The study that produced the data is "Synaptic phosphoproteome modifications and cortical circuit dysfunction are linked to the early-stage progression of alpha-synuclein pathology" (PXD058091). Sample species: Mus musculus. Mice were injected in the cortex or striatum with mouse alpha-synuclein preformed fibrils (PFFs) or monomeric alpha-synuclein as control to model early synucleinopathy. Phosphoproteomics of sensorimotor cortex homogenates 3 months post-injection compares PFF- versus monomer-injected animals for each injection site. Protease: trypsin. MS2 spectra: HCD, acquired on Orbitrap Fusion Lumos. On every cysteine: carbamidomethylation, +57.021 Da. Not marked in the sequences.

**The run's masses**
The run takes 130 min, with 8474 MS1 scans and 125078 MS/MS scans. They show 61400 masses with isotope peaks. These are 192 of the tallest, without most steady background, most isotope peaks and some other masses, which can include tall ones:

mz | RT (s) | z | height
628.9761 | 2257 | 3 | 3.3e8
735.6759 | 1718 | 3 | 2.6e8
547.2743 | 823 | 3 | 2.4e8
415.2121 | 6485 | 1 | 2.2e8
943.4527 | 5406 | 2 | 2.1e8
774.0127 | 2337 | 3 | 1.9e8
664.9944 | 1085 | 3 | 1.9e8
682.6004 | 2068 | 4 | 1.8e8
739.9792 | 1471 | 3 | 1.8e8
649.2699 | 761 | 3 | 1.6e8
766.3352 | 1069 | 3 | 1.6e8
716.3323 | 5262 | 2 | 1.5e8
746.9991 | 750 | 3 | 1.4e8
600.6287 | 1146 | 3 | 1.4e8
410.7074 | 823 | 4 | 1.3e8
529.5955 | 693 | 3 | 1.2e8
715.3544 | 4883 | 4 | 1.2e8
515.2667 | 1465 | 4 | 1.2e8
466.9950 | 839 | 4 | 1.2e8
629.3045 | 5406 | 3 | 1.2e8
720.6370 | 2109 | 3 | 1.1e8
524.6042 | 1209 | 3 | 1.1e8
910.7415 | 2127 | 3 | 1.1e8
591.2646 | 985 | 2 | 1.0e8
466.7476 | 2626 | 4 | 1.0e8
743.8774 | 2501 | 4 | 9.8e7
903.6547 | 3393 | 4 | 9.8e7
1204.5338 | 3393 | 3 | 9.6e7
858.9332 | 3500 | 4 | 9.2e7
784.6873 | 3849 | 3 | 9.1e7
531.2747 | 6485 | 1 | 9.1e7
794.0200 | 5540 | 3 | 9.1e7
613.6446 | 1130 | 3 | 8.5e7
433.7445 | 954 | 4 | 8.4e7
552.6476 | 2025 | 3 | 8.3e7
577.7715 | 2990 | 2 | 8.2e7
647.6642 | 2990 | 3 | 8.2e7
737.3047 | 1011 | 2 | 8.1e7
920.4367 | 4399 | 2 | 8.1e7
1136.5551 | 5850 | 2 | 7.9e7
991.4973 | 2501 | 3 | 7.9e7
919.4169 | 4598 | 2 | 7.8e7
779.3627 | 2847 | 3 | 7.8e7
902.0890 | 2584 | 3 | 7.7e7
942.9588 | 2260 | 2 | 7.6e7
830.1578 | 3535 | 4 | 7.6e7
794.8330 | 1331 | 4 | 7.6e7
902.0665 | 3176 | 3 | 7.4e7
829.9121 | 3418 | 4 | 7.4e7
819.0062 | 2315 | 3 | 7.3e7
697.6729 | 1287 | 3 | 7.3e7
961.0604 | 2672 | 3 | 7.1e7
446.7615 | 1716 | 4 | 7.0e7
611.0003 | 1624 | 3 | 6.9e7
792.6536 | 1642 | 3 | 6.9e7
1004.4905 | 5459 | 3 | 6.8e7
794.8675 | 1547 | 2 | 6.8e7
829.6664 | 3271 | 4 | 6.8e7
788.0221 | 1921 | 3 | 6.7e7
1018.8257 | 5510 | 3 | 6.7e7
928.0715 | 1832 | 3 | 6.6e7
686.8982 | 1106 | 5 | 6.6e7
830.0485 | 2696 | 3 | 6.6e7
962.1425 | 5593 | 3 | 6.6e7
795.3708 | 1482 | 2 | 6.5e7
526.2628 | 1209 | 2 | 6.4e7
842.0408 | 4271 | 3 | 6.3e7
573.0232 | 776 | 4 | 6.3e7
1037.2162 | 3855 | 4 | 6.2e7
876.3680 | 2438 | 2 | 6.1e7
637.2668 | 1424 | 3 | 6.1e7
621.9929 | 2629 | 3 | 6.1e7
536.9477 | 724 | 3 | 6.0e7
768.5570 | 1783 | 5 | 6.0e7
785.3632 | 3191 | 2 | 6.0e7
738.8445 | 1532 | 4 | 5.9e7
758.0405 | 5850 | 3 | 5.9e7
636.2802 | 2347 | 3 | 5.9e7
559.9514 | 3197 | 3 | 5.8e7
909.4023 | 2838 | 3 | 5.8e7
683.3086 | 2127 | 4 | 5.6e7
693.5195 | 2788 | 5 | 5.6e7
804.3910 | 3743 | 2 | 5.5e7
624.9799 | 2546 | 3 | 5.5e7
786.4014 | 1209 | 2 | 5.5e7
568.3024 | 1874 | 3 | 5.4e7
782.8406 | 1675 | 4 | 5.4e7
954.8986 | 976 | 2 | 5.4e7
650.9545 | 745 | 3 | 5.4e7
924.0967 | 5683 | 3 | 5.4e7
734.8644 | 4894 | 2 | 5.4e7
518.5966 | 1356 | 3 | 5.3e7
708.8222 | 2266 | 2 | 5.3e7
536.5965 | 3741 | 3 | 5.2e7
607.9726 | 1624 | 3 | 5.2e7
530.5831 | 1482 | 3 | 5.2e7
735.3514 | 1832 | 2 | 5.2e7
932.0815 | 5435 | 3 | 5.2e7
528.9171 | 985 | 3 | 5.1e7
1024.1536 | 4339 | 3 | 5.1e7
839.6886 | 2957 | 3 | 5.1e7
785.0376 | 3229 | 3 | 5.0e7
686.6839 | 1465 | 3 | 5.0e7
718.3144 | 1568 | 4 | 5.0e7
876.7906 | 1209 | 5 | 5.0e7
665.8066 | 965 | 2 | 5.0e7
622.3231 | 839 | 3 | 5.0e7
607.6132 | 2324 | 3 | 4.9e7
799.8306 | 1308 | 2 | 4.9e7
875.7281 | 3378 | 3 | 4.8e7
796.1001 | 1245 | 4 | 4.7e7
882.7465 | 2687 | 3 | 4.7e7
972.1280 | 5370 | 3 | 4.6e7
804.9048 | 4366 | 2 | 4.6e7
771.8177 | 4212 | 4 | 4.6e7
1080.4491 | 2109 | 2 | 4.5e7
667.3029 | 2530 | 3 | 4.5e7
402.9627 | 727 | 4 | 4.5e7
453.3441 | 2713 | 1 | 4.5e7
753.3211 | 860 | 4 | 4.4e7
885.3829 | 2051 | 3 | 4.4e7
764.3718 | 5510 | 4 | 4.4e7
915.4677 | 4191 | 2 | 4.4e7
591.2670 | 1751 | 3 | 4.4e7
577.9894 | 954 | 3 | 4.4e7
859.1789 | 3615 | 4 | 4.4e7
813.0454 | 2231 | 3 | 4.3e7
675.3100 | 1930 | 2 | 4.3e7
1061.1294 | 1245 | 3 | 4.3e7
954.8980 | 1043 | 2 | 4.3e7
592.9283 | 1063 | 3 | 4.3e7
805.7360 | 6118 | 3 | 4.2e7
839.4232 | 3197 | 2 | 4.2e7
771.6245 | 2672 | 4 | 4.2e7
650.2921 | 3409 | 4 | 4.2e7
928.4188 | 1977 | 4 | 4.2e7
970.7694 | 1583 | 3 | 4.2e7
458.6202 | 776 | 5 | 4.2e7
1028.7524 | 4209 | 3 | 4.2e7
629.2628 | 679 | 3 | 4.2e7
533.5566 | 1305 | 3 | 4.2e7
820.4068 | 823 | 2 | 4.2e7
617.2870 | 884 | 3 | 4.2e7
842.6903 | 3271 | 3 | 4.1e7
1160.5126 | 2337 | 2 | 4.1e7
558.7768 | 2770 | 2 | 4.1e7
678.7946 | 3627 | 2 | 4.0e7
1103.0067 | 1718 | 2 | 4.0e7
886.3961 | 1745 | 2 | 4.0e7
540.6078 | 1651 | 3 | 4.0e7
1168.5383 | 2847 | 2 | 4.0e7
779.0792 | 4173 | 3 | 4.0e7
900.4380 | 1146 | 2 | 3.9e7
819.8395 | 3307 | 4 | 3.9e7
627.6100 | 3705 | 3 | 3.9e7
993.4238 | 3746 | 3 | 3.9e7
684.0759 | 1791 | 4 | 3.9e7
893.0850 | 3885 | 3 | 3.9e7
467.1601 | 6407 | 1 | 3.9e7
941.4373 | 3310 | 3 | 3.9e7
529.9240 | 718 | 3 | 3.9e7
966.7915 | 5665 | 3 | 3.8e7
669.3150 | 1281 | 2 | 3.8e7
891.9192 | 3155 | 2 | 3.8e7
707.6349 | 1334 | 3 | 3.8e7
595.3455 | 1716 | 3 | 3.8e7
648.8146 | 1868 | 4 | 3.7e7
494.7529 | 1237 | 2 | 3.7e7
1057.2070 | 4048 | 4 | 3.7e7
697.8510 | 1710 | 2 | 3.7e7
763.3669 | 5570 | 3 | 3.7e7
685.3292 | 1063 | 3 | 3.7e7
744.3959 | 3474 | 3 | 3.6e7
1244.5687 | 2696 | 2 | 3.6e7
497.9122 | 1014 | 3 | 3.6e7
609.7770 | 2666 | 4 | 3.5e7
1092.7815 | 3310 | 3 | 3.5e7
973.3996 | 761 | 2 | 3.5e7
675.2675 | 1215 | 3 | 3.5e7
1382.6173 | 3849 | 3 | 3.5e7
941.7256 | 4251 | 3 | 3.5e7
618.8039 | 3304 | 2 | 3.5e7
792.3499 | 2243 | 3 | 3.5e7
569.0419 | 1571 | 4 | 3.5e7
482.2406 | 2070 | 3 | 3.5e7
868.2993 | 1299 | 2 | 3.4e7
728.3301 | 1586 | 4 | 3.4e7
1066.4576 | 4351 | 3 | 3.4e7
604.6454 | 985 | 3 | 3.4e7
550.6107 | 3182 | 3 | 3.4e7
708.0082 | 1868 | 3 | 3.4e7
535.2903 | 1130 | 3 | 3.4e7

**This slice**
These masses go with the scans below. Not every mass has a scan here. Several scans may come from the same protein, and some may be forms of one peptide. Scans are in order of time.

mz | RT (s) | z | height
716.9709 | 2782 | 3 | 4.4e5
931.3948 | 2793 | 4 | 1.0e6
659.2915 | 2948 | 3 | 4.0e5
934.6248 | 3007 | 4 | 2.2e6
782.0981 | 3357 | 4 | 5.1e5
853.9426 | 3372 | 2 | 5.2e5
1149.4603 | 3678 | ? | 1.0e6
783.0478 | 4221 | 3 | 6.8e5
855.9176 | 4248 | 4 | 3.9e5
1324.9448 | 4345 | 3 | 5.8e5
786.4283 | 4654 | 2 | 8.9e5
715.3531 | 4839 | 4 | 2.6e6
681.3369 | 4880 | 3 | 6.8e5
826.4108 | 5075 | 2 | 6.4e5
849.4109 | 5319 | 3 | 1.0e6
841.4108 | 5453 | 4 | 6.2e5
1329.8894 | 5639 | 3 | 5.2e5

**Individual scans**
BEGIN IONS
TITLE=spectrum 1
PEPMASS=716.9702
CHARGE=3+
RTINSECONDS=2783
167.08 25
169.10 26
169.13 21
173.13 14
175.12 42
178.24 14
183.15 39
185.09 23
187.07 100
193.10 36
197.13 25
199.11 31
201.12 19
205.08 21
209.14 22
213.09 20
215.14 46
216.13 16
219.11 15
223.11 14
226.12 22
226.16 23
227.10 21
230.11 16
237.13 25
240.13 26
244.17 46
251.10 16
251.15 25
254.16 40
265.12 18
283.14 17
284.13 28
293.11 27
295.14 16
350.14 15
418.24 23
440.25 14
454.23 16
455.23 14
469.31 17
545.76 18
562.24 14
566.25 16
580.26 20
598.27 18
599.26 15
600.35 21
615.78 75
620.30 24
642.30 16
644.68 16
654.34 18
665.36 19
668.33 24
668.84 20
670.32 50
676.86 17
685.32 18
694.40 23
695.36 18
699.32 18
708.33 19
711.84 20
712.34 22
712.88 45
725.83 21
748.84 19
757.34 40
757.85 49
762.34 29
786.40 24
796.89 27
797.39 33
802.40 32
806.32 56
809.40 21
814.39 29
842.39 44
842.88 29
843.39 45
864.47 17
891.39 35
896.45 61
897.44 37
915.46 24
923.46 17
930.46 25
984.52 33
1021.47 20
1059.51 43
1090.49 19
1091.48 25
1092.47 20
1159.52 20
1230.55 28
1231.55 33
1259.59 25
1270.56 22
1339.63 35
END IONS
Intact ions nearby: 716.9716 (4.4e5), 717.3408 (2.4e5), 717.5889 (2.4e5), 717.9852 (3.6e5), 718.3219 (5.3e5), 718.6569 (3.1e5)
Identified fragments: 205.08 [y2] | 254.16 [b2] | 440.25 [b3] | 665.36 [b5] | 802.40 [b6] | 930.46 [b7] | 1090.49 [b8] | 545.76 [b8++] | 806.32 [b13++] | 891.39 [b15++] | 187.07 [y2-H2O] | 350.14 [y3-H2O] | 237.13 [b2-NH3] | 1159.52 [b9-H3PO4] | 580.26 [b9-H3PO4++] | 1230.55 [b10-H3PO4] | 615.78 [b10-H3PO4++] | 757.34 [b13-H3PO4++] | 842.39 [b15-H3PO4++] | 240.13 [APA internal] | 284.13 [PAD internal] | 454.23 [PADLG internal]
Putative peptide: RPWPQHQCS[+79.9663]APADLGYEG
Estimated confidence: secure, 99%
From: Protein phosphatase 1E (Ppm1e, Q80TL0)

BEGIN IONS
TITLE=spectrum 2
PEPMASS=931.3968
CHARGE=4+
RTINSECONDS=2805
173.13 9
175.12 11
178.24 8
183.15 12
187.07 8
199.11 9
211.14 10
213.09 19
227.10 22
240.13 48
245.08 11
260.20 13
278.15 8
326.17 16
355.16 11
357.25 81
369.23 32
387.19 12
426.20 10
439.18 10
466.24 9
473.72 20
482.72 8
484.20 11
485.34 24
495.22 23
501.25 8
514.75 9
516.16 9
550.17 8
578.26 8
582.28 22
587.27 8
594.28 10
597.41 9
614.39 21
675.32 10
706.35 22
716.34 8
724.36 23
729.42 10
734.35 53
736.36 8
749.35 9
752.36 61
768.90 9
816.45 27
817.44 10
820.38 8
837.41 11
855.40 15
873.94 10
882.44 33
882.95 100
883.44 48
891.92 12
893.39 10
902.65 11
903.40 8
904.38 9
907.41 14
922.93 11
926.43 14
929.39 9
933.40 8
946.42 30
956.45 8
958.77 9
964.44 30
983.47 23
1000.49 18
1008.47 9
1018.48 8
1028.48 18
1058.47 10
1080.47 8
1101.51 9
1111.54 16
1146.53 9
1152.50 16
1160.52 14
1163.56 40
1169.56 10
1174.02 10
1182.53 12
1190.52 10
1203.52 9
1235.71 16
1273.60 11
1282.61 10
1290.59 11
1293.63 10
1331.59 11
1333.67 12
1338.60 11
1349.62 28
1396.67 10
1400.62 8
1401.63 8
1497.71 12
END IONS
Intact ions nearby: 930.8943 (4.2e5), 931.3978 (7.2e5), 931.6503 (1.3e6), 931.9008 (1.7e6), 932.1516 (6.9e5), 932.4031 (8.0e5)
Identified fragments: 260.20 [y2] | 357.25 [y3] | 485.34 [y4] | 614.39 [y5] | 729.42 [y6] | 816.45 [y7] | 466.24 [y8++] | 387.19 [b3] | 752.36 [b6] | 964.44 [b8] | 482.72 [b8++] | 1000.49 [y9-H3PO4] | 1080.47 [y9-H2O] | 1163.56 [y10-H3PO4] | 582.28 [y10-H3PO4++] | 1349.62 [y12-H3PO4] | 675.32 [y12-H3PO4++] | 904.38 [y15-NH3++] | 240.13 [b2-H2O] | 484.20 [b4-H2O] | 734.35 [b6-H2O] | 946.42 [b8-H2O] | 473.72 [b8-H2O++] | 1182.53 [b21-H3PO4++] | 724.36 [a6] | 326.17 [PEV internal] | 439.18 [PDPE internal] | 495.22 [EDLH internal]
Putative peptide: EKEDLHPDPEVQS[+79.9663]AKDETFGEYS[+79.9663]DSDEKPLK
Estimated confidence: uncertain, 60%
Competing matches: EKEDLHPDPEVQSAKDET[+79.9663]FGEYS[+79.9663]DSDEKPLK (outside chance, 30%)
From: Neural cell adhesion molecule L1-like protein (Chl1, P70232)

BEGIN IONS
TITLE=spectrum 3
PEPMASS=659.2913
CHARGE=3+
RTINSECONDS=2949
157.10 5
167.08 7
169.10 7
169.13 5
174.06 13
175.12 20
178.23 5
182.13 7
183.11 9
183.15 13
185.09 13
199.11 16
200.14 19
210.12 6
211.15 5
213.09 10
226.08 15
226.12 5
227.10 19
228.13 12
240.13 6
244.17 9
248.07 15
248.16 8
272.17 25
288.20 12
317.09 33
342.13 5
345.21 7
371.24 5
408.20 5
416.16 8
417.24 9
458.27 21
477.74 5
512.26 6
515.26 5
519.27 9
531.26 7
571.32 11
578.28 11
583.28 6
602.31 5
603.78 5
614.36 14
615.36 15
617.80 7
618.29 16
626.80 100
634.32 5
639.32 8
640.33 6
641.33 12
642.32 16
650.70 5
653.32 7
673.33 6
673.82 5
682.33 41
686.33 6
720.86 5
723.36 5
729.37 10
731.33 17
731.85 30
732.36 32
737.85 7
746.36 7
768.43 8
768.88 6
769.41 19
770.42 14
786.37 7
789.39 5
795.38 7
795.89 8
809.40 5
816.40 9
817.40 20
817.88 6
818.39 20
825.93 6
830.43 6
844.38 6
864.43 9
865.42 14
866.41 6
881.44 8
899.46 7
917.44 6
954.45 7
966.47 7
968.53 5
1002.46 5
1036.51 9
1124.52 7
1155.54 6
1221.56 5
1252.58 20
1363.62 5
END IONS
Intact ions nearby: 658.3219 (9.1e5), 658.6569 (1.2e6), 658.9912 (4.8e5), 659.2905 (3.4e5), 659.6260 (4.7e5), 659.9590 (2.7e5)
Identified fragments: 175.12 [y1] | 288.20 [y2] | 417.24 [y3] | 817.40 [y7] | 477.74 [y8++] | 1155.54 [y10] | 1252.58 [y11] | 626.80 [y11++] | 248.07 [b2] | 617.80 [y11-H2O++] | 317.09 [b3-H3PO4] | 416.16 [b4-H3PO4] | 723.36 [b7-H3PO4] | 731.33 [b14-H3PO4++]
Putative peptide: SCS[+79.9663]VPLPSNHGEVDELR
Estimated confidence: probable, 95%
From: Patatin-like phospholipase domain-containing protein 7 (Pnpla7, A2AJ88)

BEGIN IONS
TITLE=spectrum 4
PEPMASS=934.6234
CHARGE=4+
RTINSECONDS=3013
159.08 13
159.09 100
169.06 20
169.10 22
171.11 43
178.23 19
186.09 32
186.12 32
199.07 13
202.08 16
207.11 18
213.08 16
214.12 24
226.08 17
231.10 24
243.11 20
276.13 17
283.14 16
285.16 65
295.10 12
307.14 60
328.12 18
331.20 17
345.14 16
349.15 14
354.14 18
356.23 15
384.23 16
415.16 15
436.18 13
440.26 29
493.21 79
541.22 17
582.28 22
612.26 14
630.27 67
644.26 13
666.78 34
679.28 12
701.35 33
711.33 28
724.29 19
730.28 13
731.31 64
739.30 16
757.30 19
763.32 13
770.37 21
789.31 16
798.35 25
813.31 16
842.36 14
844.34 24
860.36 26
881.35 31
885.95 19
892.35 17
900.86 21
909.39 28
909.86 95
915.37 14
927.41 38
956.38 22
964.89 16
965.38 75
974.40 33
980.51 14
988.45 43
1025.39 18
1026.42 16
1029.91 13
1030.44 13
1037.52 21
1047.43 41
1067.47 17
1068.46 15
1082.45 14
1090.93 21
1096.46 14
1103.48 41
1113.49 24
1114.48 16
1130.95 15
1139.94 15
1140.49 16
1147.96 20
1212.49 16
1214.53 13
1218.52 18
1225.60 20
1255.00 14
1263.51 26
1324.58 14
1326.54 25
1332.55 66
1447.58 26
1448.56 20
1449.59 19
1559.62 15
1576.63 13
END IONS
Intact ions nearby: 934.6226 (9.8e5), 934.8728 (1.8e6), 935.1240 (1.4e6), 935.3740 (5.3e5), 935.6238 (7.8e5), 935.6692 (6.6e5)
Identified fragments: 307.14 [y2] | 436.18 [y3] | 493.21 [y4] | 630.27 [y5] | 731.31 [y6] | 860.36 [y7] | 988.45 [y8] | 1103.48 [y9] | 1218.52 [y10] | 1332.55 [y12] | 666.78 [y12++] | 1447.58 [y13] | 724.29 [y13++] | 1576.63 [y14] | 881.35 [y16++] | 909.86 [y17++] | 1047.43 [y19++] | 1090.93 [y20++] | 1147.96 [y21++] | 1212.49 [y22++] | 171.11 [b2] | 285.16 [b3] | 384.23 [b4] | 1025.39 [b9] | 612.26 [y5-H2O] | 842.36 [y7-H2O] | 844.34 [y15-NH3++] | 900.86 [y17-H2O++] | 964.89 [y18-H2O++] | 965.38 [y18-NH3++] | 1082.45 [y20-NH3++] | 582.28 [b6-H3PO4] | 711.33 [b7-H3PO4] | 798.35 [b8-H3PO4] | 927.41 [b9-H3PO4] | 1113.49 [b10-H3PO4] | 1214.53 [b11-H3PO4] | 356.23 [a4] | 186.09 [QG internal] | 186.12 [VN-CO internal] | 202.08 [NS internal] | 214.12 [VN internal] | 231.10 [TE internal] | 243.11 [QGG internal] | 276.13 [FQ internal] | 345.14 [TEN internal] | 349.15 [NSF internal] | 159.09 [immonium W]
Putative peptide: AVNVS[+79.9663]EESEWTENSFQGGQEDGGDDKETHGECK
Estimated confidence: favoured, 75%
Competing matches: AVNVSEES[+79.9663]EWTENSFQGGQEDGGDDKETHGECK (outside chance, 25%)
From: Protein phosphatase 1E (Ppm1e, Q80TL0)

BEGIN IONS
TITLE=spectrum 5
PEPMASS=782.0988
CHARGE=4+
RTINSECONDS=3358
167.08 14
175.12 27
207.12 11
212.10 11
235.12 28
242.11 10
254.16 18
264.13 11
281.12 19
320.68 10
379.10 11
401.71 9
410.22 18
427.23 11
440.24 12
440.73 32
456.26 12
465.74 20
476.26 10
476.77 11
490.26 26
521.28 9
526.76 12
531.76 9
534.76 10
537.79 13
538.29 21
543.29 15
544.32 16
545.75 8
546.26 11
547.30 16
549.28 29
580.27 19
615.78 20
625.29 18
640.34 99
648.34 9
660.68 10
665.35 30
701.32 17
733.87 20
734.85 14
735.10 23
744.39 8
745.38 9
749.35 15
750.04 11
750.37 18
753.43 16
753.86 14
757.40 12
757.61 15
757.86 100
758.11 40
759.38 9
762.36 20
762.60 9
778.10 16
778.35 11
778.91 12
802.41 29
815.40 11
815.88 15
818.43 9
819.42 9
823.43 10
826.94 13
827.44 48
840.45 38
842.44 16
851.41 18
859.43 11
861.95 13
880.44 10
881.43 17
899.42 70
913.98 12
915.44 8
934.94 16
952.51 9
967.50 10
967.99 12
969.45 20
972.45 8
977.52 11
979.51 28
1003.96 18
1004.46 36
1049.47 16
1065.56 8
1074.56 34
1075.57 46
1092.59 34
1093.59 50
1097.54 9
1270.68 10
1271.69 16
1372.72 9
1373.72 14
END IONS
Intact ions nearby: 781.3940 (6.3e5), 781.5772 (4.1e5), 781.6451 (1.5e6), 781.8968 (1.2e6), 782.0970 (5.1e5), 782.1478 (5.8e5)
Compared with scan 1, this peptide measures about 976.48 Da heavier. Recurring here: that scan's b2, b3, b5, b6 and b8++.
Identified fragments: 175.12 [y1] | 625.29 [y5] | 526.76 [y9++] | 701.32 [y12++] | 757.86 [y13++] | 899.42 [y16++] | 934.94 [y17++] | 254.16 [b2] | 440.24 [b3] | 665.35 [b5] | 802.41 [b6] | 401.71 [b6++] | 465.74 [b7++] | 545.75 [b8++] | 749.35 [y13-NH3++] | 969.45 [y18-H3PO4++] | 1049.47 [y19-H3PO4++] | 580.27 [b9-H3PO4++] | 615.78 [b10-H3PO4++] | 757.61 [precursor-H3PO4++++] | 546.26 [b8++ 13C]
Putative peptide: RPWPQHQCS[+79.9663]APADLGYEGRVDSFTDR
Estimated confidence: secure, 99%
From: Protein phosphatase 1E (Ppm1e, Q80TL0)

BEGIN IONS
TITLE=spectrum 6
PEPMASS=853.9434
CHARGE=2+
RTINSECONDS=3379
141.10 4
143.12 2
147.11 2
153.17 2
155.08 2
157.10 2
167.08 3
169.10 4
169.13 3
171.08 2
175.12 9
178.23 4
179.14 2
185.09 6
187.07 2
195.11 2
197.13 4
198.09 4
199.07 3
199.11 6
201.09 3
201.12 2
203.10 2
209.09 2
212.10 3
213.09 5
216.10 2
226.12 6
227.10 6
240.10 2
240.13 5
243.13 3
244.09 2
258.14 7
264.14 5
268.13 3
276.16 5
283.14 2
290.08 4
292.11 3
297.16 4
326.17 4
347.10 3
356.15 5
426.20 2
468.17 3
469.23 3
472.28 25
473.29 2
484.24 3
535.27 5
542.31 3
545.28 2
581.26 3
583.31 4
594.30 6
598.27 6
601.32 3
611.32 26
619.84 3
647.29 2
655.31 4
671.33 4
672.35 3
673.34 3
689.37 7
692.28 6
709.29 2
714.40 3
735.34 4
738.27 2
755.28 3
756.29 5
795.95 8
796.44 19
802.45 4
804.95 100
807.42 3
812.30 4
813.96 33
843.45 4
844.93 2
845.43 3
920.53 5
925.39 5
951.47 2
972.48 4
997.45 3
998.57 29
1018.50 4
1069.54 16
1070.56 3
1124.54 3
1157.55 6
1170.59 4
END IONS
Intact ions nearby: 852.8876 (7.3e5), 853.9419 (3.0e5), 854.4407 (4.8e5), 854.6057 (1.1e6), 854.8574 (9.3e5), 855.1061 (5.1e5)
Identified fragments: 175.12 [y1] | 689.37 [y6] | 802.45 [y7] | 998.57 [y9] | 542.31 [b5] | 709.29 [b6] | 1018.50 [b9] | 672.35 [y6-NH3] | 611.32 [b6-H3PO4] | 692.28 [b6-NH3] | 920.53 [b9-H3PO4] | 804.95 [precursor-H3PO4++] | 844.93 [precursor-H2O++] | 297.16 [PQA internal] | 845.43 [precursor-H2O++ 13C]
Putative peptide: RLASNS[+79.9663]PVLPQAFAR
Estimated confidence: probable, 90%
From: 26S proteasome non-ATPase regulatory subunit 9 (Psmd9, Q9CR00)

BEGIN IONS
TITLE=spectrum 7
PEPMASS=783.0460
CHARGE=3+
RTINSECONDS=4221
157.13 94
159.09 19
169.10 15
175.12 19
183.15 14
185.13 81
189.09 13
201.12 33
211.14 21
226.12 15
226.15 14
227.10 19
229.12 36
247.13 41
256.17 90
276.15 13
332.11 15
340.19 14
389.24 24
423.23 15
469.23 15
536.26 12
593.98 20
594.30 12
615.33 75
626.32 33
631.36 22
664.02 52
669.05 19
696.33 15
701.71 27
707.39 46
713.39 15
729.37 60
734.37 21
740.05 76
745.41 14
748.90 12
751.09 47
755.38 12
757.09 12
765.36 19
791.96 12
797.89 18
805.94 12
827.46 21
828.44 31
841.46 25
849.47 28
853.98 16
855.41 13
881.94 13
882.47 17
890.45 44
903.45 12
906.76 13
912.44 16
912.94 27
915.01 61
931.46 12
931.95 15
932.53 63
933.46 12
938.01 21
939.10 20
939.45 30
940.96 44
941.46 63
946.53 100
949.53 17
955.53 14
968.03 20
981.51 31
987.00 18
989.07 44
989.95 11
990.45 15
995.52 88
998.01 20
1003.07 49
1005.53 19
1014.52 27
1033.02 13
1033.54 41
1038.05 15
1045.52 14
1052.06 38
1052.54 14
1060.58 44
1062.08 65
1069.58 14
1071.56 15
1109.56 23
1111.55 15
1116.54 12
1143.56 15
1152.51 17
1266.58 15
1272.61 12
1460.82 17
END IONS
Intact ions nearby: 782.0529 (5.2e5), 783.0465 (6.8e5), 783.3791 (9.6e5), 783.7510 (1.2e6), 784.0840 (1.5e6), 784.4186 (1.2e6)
Identified fragments: 276.15 [y2] | 389.24 [y3] | 615.33 [y5] | 729.37 [y6] | 828.44 [y7] | 1014.52 [y8] | 1143.56 [y9] | 1272.61 [y10] | 989.95 [y16++] | 185.13 [b2] | 256.17 [b3] | 912.44 [y15-H3PO4++] | 940.96 [y16-H3PO4++] | 1033.02 [y18-H3PO4++] | 157.13 [a2] | 340.19 [PEL internal] | 469.23 [PELE internal] | 159.09 [immonium W] | 912.94 [y15-H3PO4++ 13C] | 941.46 [y16-H3PO4++ 13C] | 990.45 [y16++ 13C]
Putative peptide: ALAIGPQES[+79.9663]KEEWVNPELEK
Estimated confidence: secure, 99%
From: Rab11 family-interacting protein 5 (Rab11fip5, Q6ZQ33)

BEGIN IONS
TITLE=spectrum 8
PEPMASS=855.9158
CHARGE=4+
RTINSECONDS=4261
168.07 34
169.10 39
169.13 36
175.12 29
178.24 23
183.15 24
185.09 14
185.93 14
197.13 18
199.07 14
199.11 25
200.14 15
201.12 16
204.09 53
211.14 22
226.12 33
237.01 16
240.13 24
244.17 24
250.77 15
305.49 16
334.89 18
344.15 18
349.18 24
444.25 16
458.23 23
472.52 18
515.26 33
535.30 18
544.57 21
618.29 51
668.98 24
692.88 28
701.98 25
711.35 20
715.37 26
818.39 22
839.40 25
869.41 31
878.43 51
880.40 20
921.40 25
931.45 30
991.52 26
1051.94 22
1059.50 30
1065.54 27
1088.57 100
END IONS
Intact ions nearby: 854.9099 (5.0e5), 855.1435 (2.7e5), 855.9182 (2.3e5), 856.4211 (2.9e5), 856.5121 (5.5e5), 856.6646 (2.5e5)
Identified fragments: 175.12 [y1] | 458.23 [y4] | 515.26 [y5] | 715.37 [y7] | 878.43 [y8] | 991.52 [y9] | 1088.57 [y10] | 200.14 [b2] | 544.57 [b16+++] | 349.18 [y7-H2O++] | 1051.94 [b21-H2O++] | 226.12 [PAG internal]
Putative peptide: KAS[+79.9663]NPAGSGPNHHAPQLSSDSVLPLYSLGPGER
Estimated confidence: outside chance, 35%
Competing matches: KASNPAGS[+79.9663]GPNHHAPQLSSDSVLPLYSLGPGER (outside chance, 20%); KASNPAGSGPNHHAPQLSSDS[+79.9663]VLPLYSLGPGER (outside chance, 10%); KASNPAGSGPNHHAPQLS[+79.9663]SDSVLPLYSLGPGER (outside chance, 10%)
From: Adenylate cyclase type 8 (Adcy8, P97490), if the peptide is right

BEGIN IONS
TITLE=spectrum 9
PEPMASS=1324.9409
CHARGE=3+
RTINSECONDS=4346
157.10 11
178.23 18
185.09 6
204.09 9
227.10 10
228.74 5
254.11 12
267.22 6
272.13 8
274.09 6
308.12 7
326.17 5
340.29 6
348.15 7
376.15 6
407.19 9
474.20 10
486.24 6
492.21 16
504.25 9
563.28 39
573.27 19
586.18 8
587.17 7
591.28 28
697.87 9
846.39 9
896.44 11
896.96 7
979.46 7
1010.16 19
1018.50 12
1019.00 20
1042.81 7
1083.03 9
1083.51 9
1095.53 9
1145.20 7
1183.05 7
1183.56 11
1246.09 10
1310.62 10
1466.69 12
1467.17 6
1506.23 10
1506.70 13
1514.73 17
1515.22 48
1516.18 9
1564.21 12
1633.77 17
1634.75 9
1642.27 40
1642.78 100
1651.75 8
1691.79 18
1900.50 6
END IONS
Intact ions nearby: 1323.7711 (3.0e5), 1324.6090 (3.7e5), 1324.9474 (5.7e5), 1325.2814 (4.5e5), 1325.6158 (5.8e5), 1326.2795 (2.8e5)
Identified fragments: 697.87 [y13++] | 896.44 [y18++] | 1018.50 [y20++] | 1083.03 [y21++] | 1183.05 [y23++] | 1642.78 [y32++] | 185.09 [b2] | 272.13 [b3] | 492.21 [b5] | 591.28 [b6] | 846.39 [b9] | 1506.70 [y14-NH3] | 1246.09 [y25-H3PO4++] | 1310.62 [y26-H3PO4++] | 1514.73 [y30-H3PO4++] | 1642.27 [y33-H3PO4++] | 1691.79 [y34-H3PO4++] | 254.11 [b3-H2O] | 474.20 [b5-H2O] | 573.27 [b6-H2O] | 157.10 [a2] | 563.28 [a6] | 227.10 [EP internal] | 308.12 [SYG internal] | 348.15 [PSY internal] | 407.19 [SYGV internal] | 504.25 [PSYGV internal] | 1019.00 [y20++ 13C] | 1183.56 [y23++ 13C] | 1515.22 [y30-H3PO4++ 13C]
Putative peptide: SPSYGVPSAPPTLEGS[+79.9663]AEEPFPGGGEGPRPGPSSEQLNR picked at isotope +1
Estimated confidence: favoured, 65%
Competing matches: SPSYGVPSAPPT[+79.9663]LEGSAEEPFPGGGEGPRPGPSSEQLN[+0.9840]R (outside chance, 20%); SPSYGVPSAPPT[+79.9663]LEGSAEEPFPGGGEGPRPGPSSEQ[+0.9840]LNR (outside chance, 5%)
From: Mitochondrial outer membrane protein SLC25A46 (Slc25a46, Q9CQS4)

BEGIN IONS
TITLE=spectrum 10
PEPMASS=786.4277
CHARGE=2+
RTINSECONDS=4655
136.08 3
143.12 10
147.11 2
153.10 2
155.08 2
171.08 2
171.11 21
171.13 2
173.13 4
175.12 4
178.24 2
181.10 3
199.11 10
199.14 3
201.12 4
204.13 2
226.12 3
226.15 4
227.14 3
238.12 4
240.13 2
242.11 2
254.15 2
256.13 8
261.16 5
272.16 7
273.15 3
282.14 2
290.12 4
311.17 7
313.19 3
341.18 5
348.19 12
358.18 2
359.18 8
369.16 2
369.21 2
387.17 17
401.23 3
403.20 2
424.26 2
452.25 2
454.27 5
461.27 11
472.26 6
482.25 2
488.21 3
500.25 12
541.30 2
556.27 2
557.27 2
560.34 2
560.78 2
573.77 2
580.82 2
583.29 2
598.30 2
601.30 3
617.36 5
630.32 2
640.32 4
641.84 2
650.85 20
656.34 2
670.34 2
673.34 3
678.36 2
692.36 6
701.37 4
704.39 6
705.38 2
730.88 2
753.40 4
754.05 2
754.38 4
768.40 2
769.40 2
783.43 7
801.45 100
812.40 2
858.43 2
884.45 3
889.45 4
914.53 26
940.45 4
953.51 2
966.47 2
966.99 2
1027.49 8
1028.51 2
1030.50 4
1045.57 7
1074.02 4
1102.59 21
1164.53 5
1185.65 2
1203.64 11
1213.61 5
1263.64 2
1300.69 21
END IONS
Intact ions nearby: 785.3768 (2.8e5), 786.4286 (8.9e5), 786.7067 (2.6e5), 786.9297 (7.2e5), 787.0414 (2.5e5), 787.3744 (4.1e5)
Identified fragments: 147.11 [y1] | 204.13 [y2] | 261.16 [y3] | 348.19 [y4] | 461.27 [y5] | 560.34 [y6] | 617.36 [y7] | 704.39 [y8] | 801.45 [y9] | 401.23 [y9++] | 914.53 [y10] | 1045.57 [y11] | 1102.59 [y12] | 1203.64 [y13] | 1300.69 [y14] | 650.85 [y14++] | 701.37 [y15++] | 171.11 [b2] | 272.16 [b3] | 369.21 [b4] | 783.43 [y9-H2O] | 641.84 [y14-H2O++] | 692.36 [y15-H2O++] | 153.10 [b2-H2O] | 254.15 [b3-H2O] | 452.25 [b5-H2O] | 640.32 [b7-H2O] | 753.40 [b8-H2O] | 143.12 [a2] | 173.13 [LS-CO internal] | 181.10 [TP-H2O internal] | 199.11 [TP internal] | 201.12 [LS internal] | 238.12 [PTG-H2O internal] | 242.11 [PSG internal] | 256.13 [PTG internal] | 290.12 [TGM internal] | 341.18 [PSGV internal] | 387.17 [PTGM internal] | 403.20 [TGML internal] | 454.27 [PSGVL internal] | 500.25 [PTGML internal] | 541.30 [PSGVLS internal]
Putative peptide: GLTPTGMLPSGVLSGGK
Estimated confidence: secure, 99%
From: Protein phosphatase 3 catalytic subunit alpha (Ppp3ca, P63328)

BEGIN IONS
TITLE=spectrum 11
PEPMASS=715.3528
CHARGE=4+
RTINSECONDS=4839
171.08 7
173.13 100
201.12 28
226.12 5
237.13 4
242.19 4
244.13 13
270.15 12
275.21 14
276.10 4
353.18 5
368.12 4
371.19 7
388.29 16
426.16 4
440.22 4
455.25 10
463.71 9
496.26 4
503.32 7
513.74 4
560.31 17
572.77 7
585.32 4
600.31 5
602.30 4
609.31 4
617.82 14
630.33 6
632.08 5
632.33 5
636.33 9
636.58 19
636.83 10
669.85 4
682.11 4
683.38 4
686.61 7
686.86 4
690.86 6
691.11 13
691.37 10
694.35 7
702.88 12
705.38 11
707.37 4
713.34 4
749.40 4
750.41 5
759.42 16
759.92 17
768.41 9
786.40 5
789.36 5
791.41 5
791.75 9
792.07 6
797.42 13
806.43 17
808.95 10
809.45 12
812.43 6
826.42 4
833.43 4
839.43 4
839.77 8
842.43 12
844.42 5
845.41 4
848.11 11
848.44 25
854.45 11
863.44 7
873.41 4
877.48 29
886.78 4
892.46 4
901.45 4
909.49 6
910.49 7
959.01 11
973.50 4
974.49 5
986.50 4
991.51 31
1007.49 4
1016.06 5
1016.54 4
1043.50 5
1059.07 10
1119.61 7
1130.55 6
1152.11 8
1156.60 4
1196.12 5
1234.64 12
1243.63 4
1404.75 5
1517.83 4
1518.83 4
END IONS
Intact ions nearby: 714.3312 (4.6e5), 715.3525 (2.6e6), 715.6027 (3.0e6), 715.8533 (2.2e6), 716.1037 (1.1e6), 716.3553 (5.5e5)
Identified fragments: 275.21 [y2] | 388.29 [y3] | 503.32 [y4] | 705.38 [y6] | 806.43 [y7] | 877.48 [y8] | 991.51 [y9] | 496.26 [y9++] | 1119.61 [y10] | 560.31 [y10++] | 1234.64 [y11] | 617.82 [y11++] | 1404.75 [y13] | 702.88 [y13++] | 1517.83 [y14] | 759.42 [y14++] | 808.95 [y15++] | 585.32 [y16+++] | 959.01 [y17++] | 1059.07 [y19++] | 749.40 [y20+++] | 1152.11 [y21++] | 768.41 [y21+++] | 797.42 [y22+++] | 201.12 [b2] | 368.12 [b3] | 973.50 [y9-H2O] | 974.49 [y9-NH3] | 609.31 [y11-NH3++] | 750.41 [y14-H2O++] | 270.15 [b3-H3PO4] | 371.19 [b4-H3PO4] | 572.77 [b11-H3PO4++] | 173.13 [a2] | 690.86 [precursor-H3PO4++++] | 237.13 [HV internal] | 242.19 [IK internal] | 244.13 [DK internal] | 691.11 [precursor-H3PO4++++ 13C] | 691.37 [precursor-H3PO4++++ 13C2] | 759.92 [y14++ 13C] | 809.45 [y15++ 13C] | 1518.83 [y14 13C]
Putative peptide: SLS[+79.9663]TSGESLYHVLGLDKNATSDDIKK
Estimated confidence: probable, 85%
From: DnaJ homolog subfamily C member 5 (Dnajc5, P60904)

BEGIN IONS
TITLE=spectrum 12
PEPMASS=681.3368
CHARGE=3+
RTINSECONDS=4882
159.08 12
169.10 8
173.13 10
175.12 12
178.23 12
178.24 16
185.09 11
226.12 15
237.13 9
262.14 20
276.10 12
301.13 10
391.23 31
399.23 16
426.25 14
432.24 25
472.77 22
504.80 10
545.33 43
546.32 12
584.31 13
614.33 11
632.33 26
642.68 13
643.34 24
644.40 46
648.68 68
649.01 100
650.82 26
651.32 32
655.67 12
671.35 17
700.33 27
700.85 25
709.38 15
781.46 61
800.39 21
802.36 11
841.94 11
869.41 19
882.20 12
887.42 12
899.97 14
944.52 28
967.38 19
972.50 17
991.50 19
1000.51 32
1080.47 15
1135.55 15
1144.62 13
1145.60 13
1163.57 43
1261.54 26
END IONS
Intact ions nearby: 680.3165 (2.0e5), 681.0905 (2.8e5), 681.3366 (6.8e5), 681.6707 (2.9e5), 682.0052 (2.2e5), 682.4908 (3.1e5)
Identified fragments: 262.14 [y2] | 432.24 [y4] | 545.33 [y5] | 644.40 [y6] | 781.46 [y7] | 391.23 [y7++] | 944.52 [y8] | 472.77 [y8++] | 1144.62 [y10] | 709.38 [y13++] | 1261.54 [b11] | 700.85 [y13-NH3++] | 426.25 [b4-H3PO4] | 614.33 [b6-H3PO4] | 671.35 [b7-H3PO4] | 800.39 [b8-H3PO4] | 887.42 [b9-H3PO4] | 967.38 [b9-H2O] | 1000.51 [b10-H3PO4] | 1080.47 [b10-H2O] | 1163.57 [b11-H3PO4] | 650.82 [b12-H3PO4++] | 841.94 [b16-H3PO4++] | 648.68 [precursor-H3PO4+++] | 237.13 [HV internal] | 301.13 [YH internal] | 399.23 [LGLD internal] | 649.01 [precursor-H3PO4+++ 13C] | 651.32 [b12-H3PO4++ 13C]
Putative peptide: RSLS[+79.9663]TSGESLYHVLGLDK
Estimated confidence: uncertain, 45%
Competing matches: RS[+79.9663]LSTSGESLYHVLGLDK (outside chance, 35%); RSLST[+79.9663]SGESLYHVLGLDK (outside chance, 10%); RSLSTS[+79.9663]GESLYHVLGLDK (outside chance, 10%)
From: DnaJ homolog subfamily C member 5 (Dnajc5, P60904)

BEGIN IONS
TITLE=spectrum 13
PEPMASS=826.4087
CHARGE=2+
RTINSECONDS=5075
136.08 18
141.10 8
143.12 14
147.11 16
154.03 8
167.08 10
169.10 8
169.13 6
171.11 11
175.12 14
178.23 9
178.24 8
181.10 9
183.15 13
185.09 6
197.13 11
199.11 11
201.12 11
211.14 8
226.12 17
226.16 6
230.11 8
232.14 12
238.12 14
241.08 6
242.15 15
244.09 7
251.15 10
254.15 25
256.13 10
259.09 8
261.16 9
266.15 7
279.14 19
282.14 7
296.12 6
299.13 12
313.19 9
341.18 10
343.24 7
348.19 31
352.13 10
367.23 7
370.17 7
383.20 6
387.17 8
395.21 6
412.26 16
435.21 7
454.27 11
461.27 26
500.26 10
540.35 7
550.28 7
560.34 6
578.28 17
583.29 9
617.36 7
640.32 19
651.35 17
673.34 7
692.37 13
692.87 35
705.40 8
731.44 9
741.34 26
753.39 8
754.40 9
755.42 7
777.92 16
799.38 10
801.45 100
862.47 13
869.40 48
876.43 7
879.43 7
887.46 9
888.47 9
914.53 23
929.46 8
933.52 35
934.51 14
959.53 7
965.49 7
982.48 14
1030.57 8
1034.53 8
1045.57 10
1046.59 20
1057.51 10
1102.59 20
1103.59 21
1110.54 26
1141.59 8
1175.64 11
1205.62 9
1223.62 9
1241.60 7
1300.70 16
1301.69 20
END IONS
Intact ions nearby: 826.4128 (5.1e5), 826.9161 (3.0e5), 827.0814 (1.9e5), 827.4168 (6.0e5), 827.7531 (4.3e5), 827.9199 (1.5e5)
Against scan 10, the neutral mass is about 79.96 Da heavier. The peaks in common include that scan's y5, y6, y7, y9, y10, y11, y12 and y14. Shifted by that mass: scan 10's b3 to 352.13.
Identified fragments: 147.11 [y1] | 261.16 [y3] | 348.19 [y4] | 461.27 [y5] | 560.34 [y6] | 617.36 [y7] | 801.45 [y9] | 914.53 [y10] | 1045.57 [y11] | 1102.59 [y12] | 1300.70 [y14] | 171.11 [b2] | 352.13 [b3] | 692.37 [y15-H3PO4++] | 254.15 [b3-H3PO4] | 640.32 [b7-H3PO4] | 753.39 [b8-H3PO4] | 143.12 [a2] | 238.12 [PTG-H2O internal] | 256.13 [PTG internal] | 341.18 [PSGV internal] | 387.17 [PTGM internal] | 454.27 [PSGVL internal] | 1103.59 [y12 13C]
Putative peptide: GLT[+79.9663]PTGMLPSGVLSGGK
Estimated confidence: secure, 99%
From: Protein phosphatase 3 catalytic subunit alpha (Ppp3ca, P63328)

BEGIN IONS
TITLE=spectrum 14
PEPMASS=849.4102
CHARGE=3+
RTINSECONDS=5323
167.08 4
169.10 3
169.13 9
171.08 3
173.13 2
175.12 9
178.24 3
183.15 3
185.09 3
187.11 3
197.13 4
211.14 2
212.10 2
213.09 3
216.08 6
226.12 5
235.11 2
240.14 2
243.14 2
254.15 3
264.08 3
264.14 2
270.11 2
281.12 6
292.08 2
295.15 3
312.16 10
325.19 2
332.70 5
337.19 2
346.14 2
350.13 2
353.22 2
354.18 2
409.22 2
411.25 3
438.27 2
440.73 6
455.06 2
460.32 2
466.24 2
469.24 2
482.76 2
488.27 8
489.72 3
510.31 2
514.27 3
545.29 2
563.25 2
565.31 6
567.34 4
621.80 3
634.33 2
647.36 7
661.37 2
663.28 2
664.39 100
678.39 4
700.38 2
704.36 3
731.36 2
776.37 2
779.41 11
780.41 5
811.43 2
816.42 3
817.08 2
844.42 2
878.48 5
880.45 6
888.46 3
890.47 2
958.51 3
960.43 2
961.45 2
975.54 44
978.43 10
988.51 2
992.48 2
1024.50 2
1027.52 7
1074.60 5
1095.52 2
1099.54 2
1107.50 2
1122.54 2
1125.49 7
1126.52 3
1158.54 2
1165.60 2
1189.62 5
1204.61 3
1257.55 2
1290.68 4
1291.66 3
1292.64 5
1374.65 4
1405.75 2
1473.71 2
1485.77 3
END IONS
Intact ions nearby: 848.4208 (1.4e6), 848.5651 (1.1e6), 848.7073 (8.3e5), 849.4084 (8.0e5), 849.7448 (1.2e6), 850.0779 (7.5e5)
Identified fragments: 175.12 [y1] | 411.25 [y3] | 510.31 [y4] | 567.34 [y5] | 664.39 [y6] | 332.70 [y6++] | 779.41 [y7] | 878.48 [y8] | 975.54 [y9] | 488.27 [y9++] | 1074.60 [y10] | 1189.62 [y11] | 1290.68 [y12] | 663.28 [b6] | 776.37 [b7] | 978.43 [b9] | 489.72 [b9++] | 1125.49 [b10] | 563.25 [b10++] | 295.15 [y2-NH3] | 647.36 [y6-NH3] | 958.51 [y9-NH3] | 167.08 [b2-H3PO4] | 281.12 [b3-H3PO4] | 409.22 [b4-H3PO4] | 466.24 [b5-H3PO4] | 565.31 [b6-H3PO4] | 678.39 [b7-H3PO4] | 880.45 [b9-H3PO4] | 440.73 [b9-H3PO4++] | 1027.52 [b10-H3PO4] | 1374.65 [b13-H3PO4] | 1473.71 [b14-H3PO4] | 169.13 [VP-CO internal] | 185.09 [DP-CO internal] | 197.13 [VP internal] | 212.10 [PN internal] | 213.09 [DP internal] | 243.14 [NK internal] | 254.15 [PGV internal] | 270.11 [DPG internal] | 312.16 [DVP internal] | 350.13 [SDF internal]
Putative peptide: S[+79.9663]PNKGVLSDFMTDVPVDPGVVHR
Estimated confidence: secure, 99%
From: Tumor protein D54 (Tpd52l2, Q9CYZ2)

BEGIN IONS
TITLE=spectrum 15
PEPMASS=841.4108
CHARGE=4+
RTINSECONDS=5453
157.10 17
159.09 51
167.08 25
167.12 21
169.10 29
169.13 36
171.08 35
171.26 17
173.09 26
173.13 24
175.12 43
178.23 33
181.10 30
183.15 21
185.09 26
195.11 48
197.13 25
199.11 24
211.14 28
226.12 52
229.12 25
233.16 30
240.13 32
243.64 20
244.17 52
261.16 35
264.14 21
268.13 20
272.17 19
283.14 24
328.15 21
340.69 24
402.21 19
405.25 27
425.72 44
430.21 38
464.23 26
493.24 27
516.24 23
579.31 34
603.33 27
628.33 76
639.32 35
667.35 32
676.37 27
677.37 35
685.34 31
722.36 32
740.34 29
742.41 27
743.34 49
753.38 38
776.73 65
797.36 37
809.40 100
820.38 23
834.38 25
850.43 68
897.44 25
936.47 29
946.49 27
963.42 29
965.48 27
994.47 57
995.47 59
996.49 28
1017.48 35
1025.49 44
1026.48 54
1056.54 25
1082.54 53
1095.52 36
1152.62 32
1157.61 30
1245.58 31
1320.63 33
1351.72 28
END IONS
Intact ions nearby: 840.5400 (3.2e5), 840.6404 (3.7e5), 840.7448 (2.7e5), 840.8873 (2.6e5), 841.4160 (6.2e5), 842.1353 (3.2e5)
Identified fragments: 175.12 [y1] | 753.38 [y6] | 850.43 [y7] | 425.72 [y7++] | 1157.61 [y10] | 579.31 [y10++] | 1351.72 [y12] | 676.37 [y12++] | 946.49 [y8-NH3] | 667.35 [y12-H2O++] | 464.23 [b5-H3PO4] | 963.42 [b10-H3PO4] | 159.09 [immonium W]
Putative peptide: GSS[+79.9663]IHSGPEELPTPPEPAFPPPPLPPWASHR picked at isotope +1
Estimated confidence: outside chance, 35%
Competing matches: GS[+79.9663]SIHSGPEELPTPPEPAFPPPPLPPWASHR picked at isotope +1 (outside chance, 25%); GSSIHS[+79.9663]GPEELPTPPEPAFPPPPLPPWASHR picked at isotope +1 (outside chance, 25%)
From: Rab11 family-interacting protein 5 (Rab11fip5, Q6ZQ33)

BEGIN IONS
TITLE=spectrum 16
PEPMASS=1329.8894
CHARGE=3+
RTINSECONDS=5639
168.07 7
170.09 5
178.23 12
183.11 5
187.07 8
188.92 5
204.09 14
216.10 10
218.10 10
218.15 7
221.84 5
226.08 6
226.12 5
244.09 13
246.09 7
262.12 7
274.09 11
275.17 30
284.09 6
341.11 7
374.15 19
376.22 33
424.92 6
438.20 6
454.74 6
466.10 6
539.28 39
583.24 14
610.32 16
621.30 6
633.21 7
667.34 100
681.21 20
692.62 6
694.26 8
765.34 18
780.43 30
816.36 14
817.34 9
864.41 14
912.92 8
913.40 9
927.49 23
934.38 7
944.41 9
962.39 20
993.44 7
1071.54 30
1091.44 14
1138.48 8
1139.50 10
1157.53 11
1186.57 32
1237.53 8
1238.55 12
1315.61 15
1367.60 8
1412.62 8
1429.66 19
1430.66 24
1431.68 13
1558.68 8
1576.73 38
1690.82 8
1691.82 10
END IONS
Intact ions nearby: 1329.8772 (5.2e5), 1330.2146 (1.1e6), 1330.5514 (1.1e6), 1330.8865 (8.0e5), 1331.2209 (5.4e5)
Identified fragments: 218.15 [y2] | 275.17 [y3] | 376.22 [y4] | 539.28 [y5] | 610.32 [y6] | 667.34 [y7] | 780.43 [y8] | 927.49 [y9] | 1071.54 [y11] | 1186.57 [y12] | 1315.61 [y13] | 1429.66 [y14] | 1576.73 [y15] | 246.09 [b2] | 374.15 [b3] | 1412.62 [y14-NH3] | 218.10 [a2] | 187.07 [AD internal] | 216.10 [QS internal] | 226.12 [QP internal] | 244.09 [DQ internal] | 262.12 [FN internal] | 681.21 [PTES[+79.9663]AD internal] | 1430.66 [y14 13C]
Putative peptide: NMQPTES[+79.9663]ADS[+79.9663]LVEYGEGDQSIFNEDGSFIGAYTGAK
Estimated confidence: outside chance, 30%
Competing matches: NMQPT[+79.9663]ESADS[+79.9663]LVEYGEGDQSIFNEDGSFIGAYTGAK (outside chance, 15%); NMQPT[+79.9663]ES[+79.9663]ADSLVEYGEGDQSIFNEDGSFIGAYTGAK (outside chance, 10%); NMQPTES[+79.9663]ADSLVEYGEGDQS[+79.9663]IFNEDGSFIGAYTGAK (outside chance, 5%)
From: Neural cell adhesion molecule L1-like protein (Chl1, P70232), if the peptide is right

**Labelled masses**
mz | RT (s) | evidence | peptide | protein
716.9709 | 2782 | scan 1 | RPWPQHQCS[+79.9663]APADLGYEG | Ppm1e
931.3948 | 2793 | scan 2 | EKEDLHPDPEVQS[+79.9663]AKDETFGEYS[+79.9663]DSDEKPLK (site uncertain) | Chl1
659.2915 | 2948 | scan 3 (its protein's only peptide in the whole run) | SCS[+79.9663]VPLPSNHGEVDELR | Pnpla7 (rests on one peptide)
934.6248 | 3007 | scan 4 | AVNVS[+79.9663]EESEWTENSFQGGQEDGGDDKETHGECK (site uncertain) | Ppm1e
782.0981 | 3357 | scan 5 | RPWPQHQCS[+79.9663]APADLGYEGRVDSFTDR | Ppm1e
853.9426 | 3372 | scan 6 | RLASNS[+79.9663]PVLPQAFAR | Psmd9
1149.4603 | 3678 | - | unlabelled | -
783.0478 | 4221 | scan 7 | ALAIGPQES[+79.9663]KEEWVNPELEK | Rab11fip5
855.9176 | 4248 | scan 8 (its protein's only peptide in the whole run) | KAS[+79.9663]NPAGSGPNHHAPQLSSDSVLPLYSLGPGER (only a guess) | Adcy8, if the peptide is right (rests on one peptide)
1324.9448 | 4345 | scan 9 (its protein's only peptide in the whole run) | SPSYGVPSAPPTLEGS[+79.9663]AEEPFPGGGEGPRPGPSSEQLNR picked at isotope +1 (modification uncertain) | Slc25a46 (rests on one peptide)
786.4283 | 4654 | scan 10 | GLTPTGMLPSGVLSGGK | Ppp3ca
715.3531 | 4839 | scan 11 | SLS[+79.9663]TSGESLYHVLGLDKNATSDDIKK | Dnajc5
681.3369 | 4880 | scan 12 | RSLS[+79.9663]TSGESLYHVLGLDK (site uncertain) | Dnajc5
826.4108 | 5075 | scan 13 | GLT[+79.9663]PTGMLPSGVLSGGK | Ppp3ca
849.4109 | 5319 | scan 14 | S[+79.9663]PNKGVLSDFMTDVPVDPGVVHR | Tpd52l2
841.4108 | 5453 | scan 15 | GSS[+79.9663]IHSGPEELPTPPEPAFPPPPLPPWASHR picked at isotope +1 (site uncertain) | Rab11fip5
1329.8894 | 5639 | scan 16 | NMQPTES[+79.9663]ADS[+79.9663]LVEYGEGDQSIFNEDGSFIGAYTGAK (only a guess) | Chl1, if the peptide is right

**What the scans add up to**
- Scans 1, 4 and 5: 3 peptides of Protein phosphatase 1E (Ppm1e, Q80TL0). These scans cover residues 491-549 of its 749 residues.
- Scans 7 and 15: 2 peptides of Rab11 family-interacting protein 5 (Rab11fip5, Q6ZQ33). These scans cover residues 957-976 and 1116-1146 of its 1353 residues.
- Scans 11 and 12: 2 peptides of DnaJ homolog subfamily C member 5 (Dnajc5, P60904). These scans cover residues 7-33 of its 198 residues.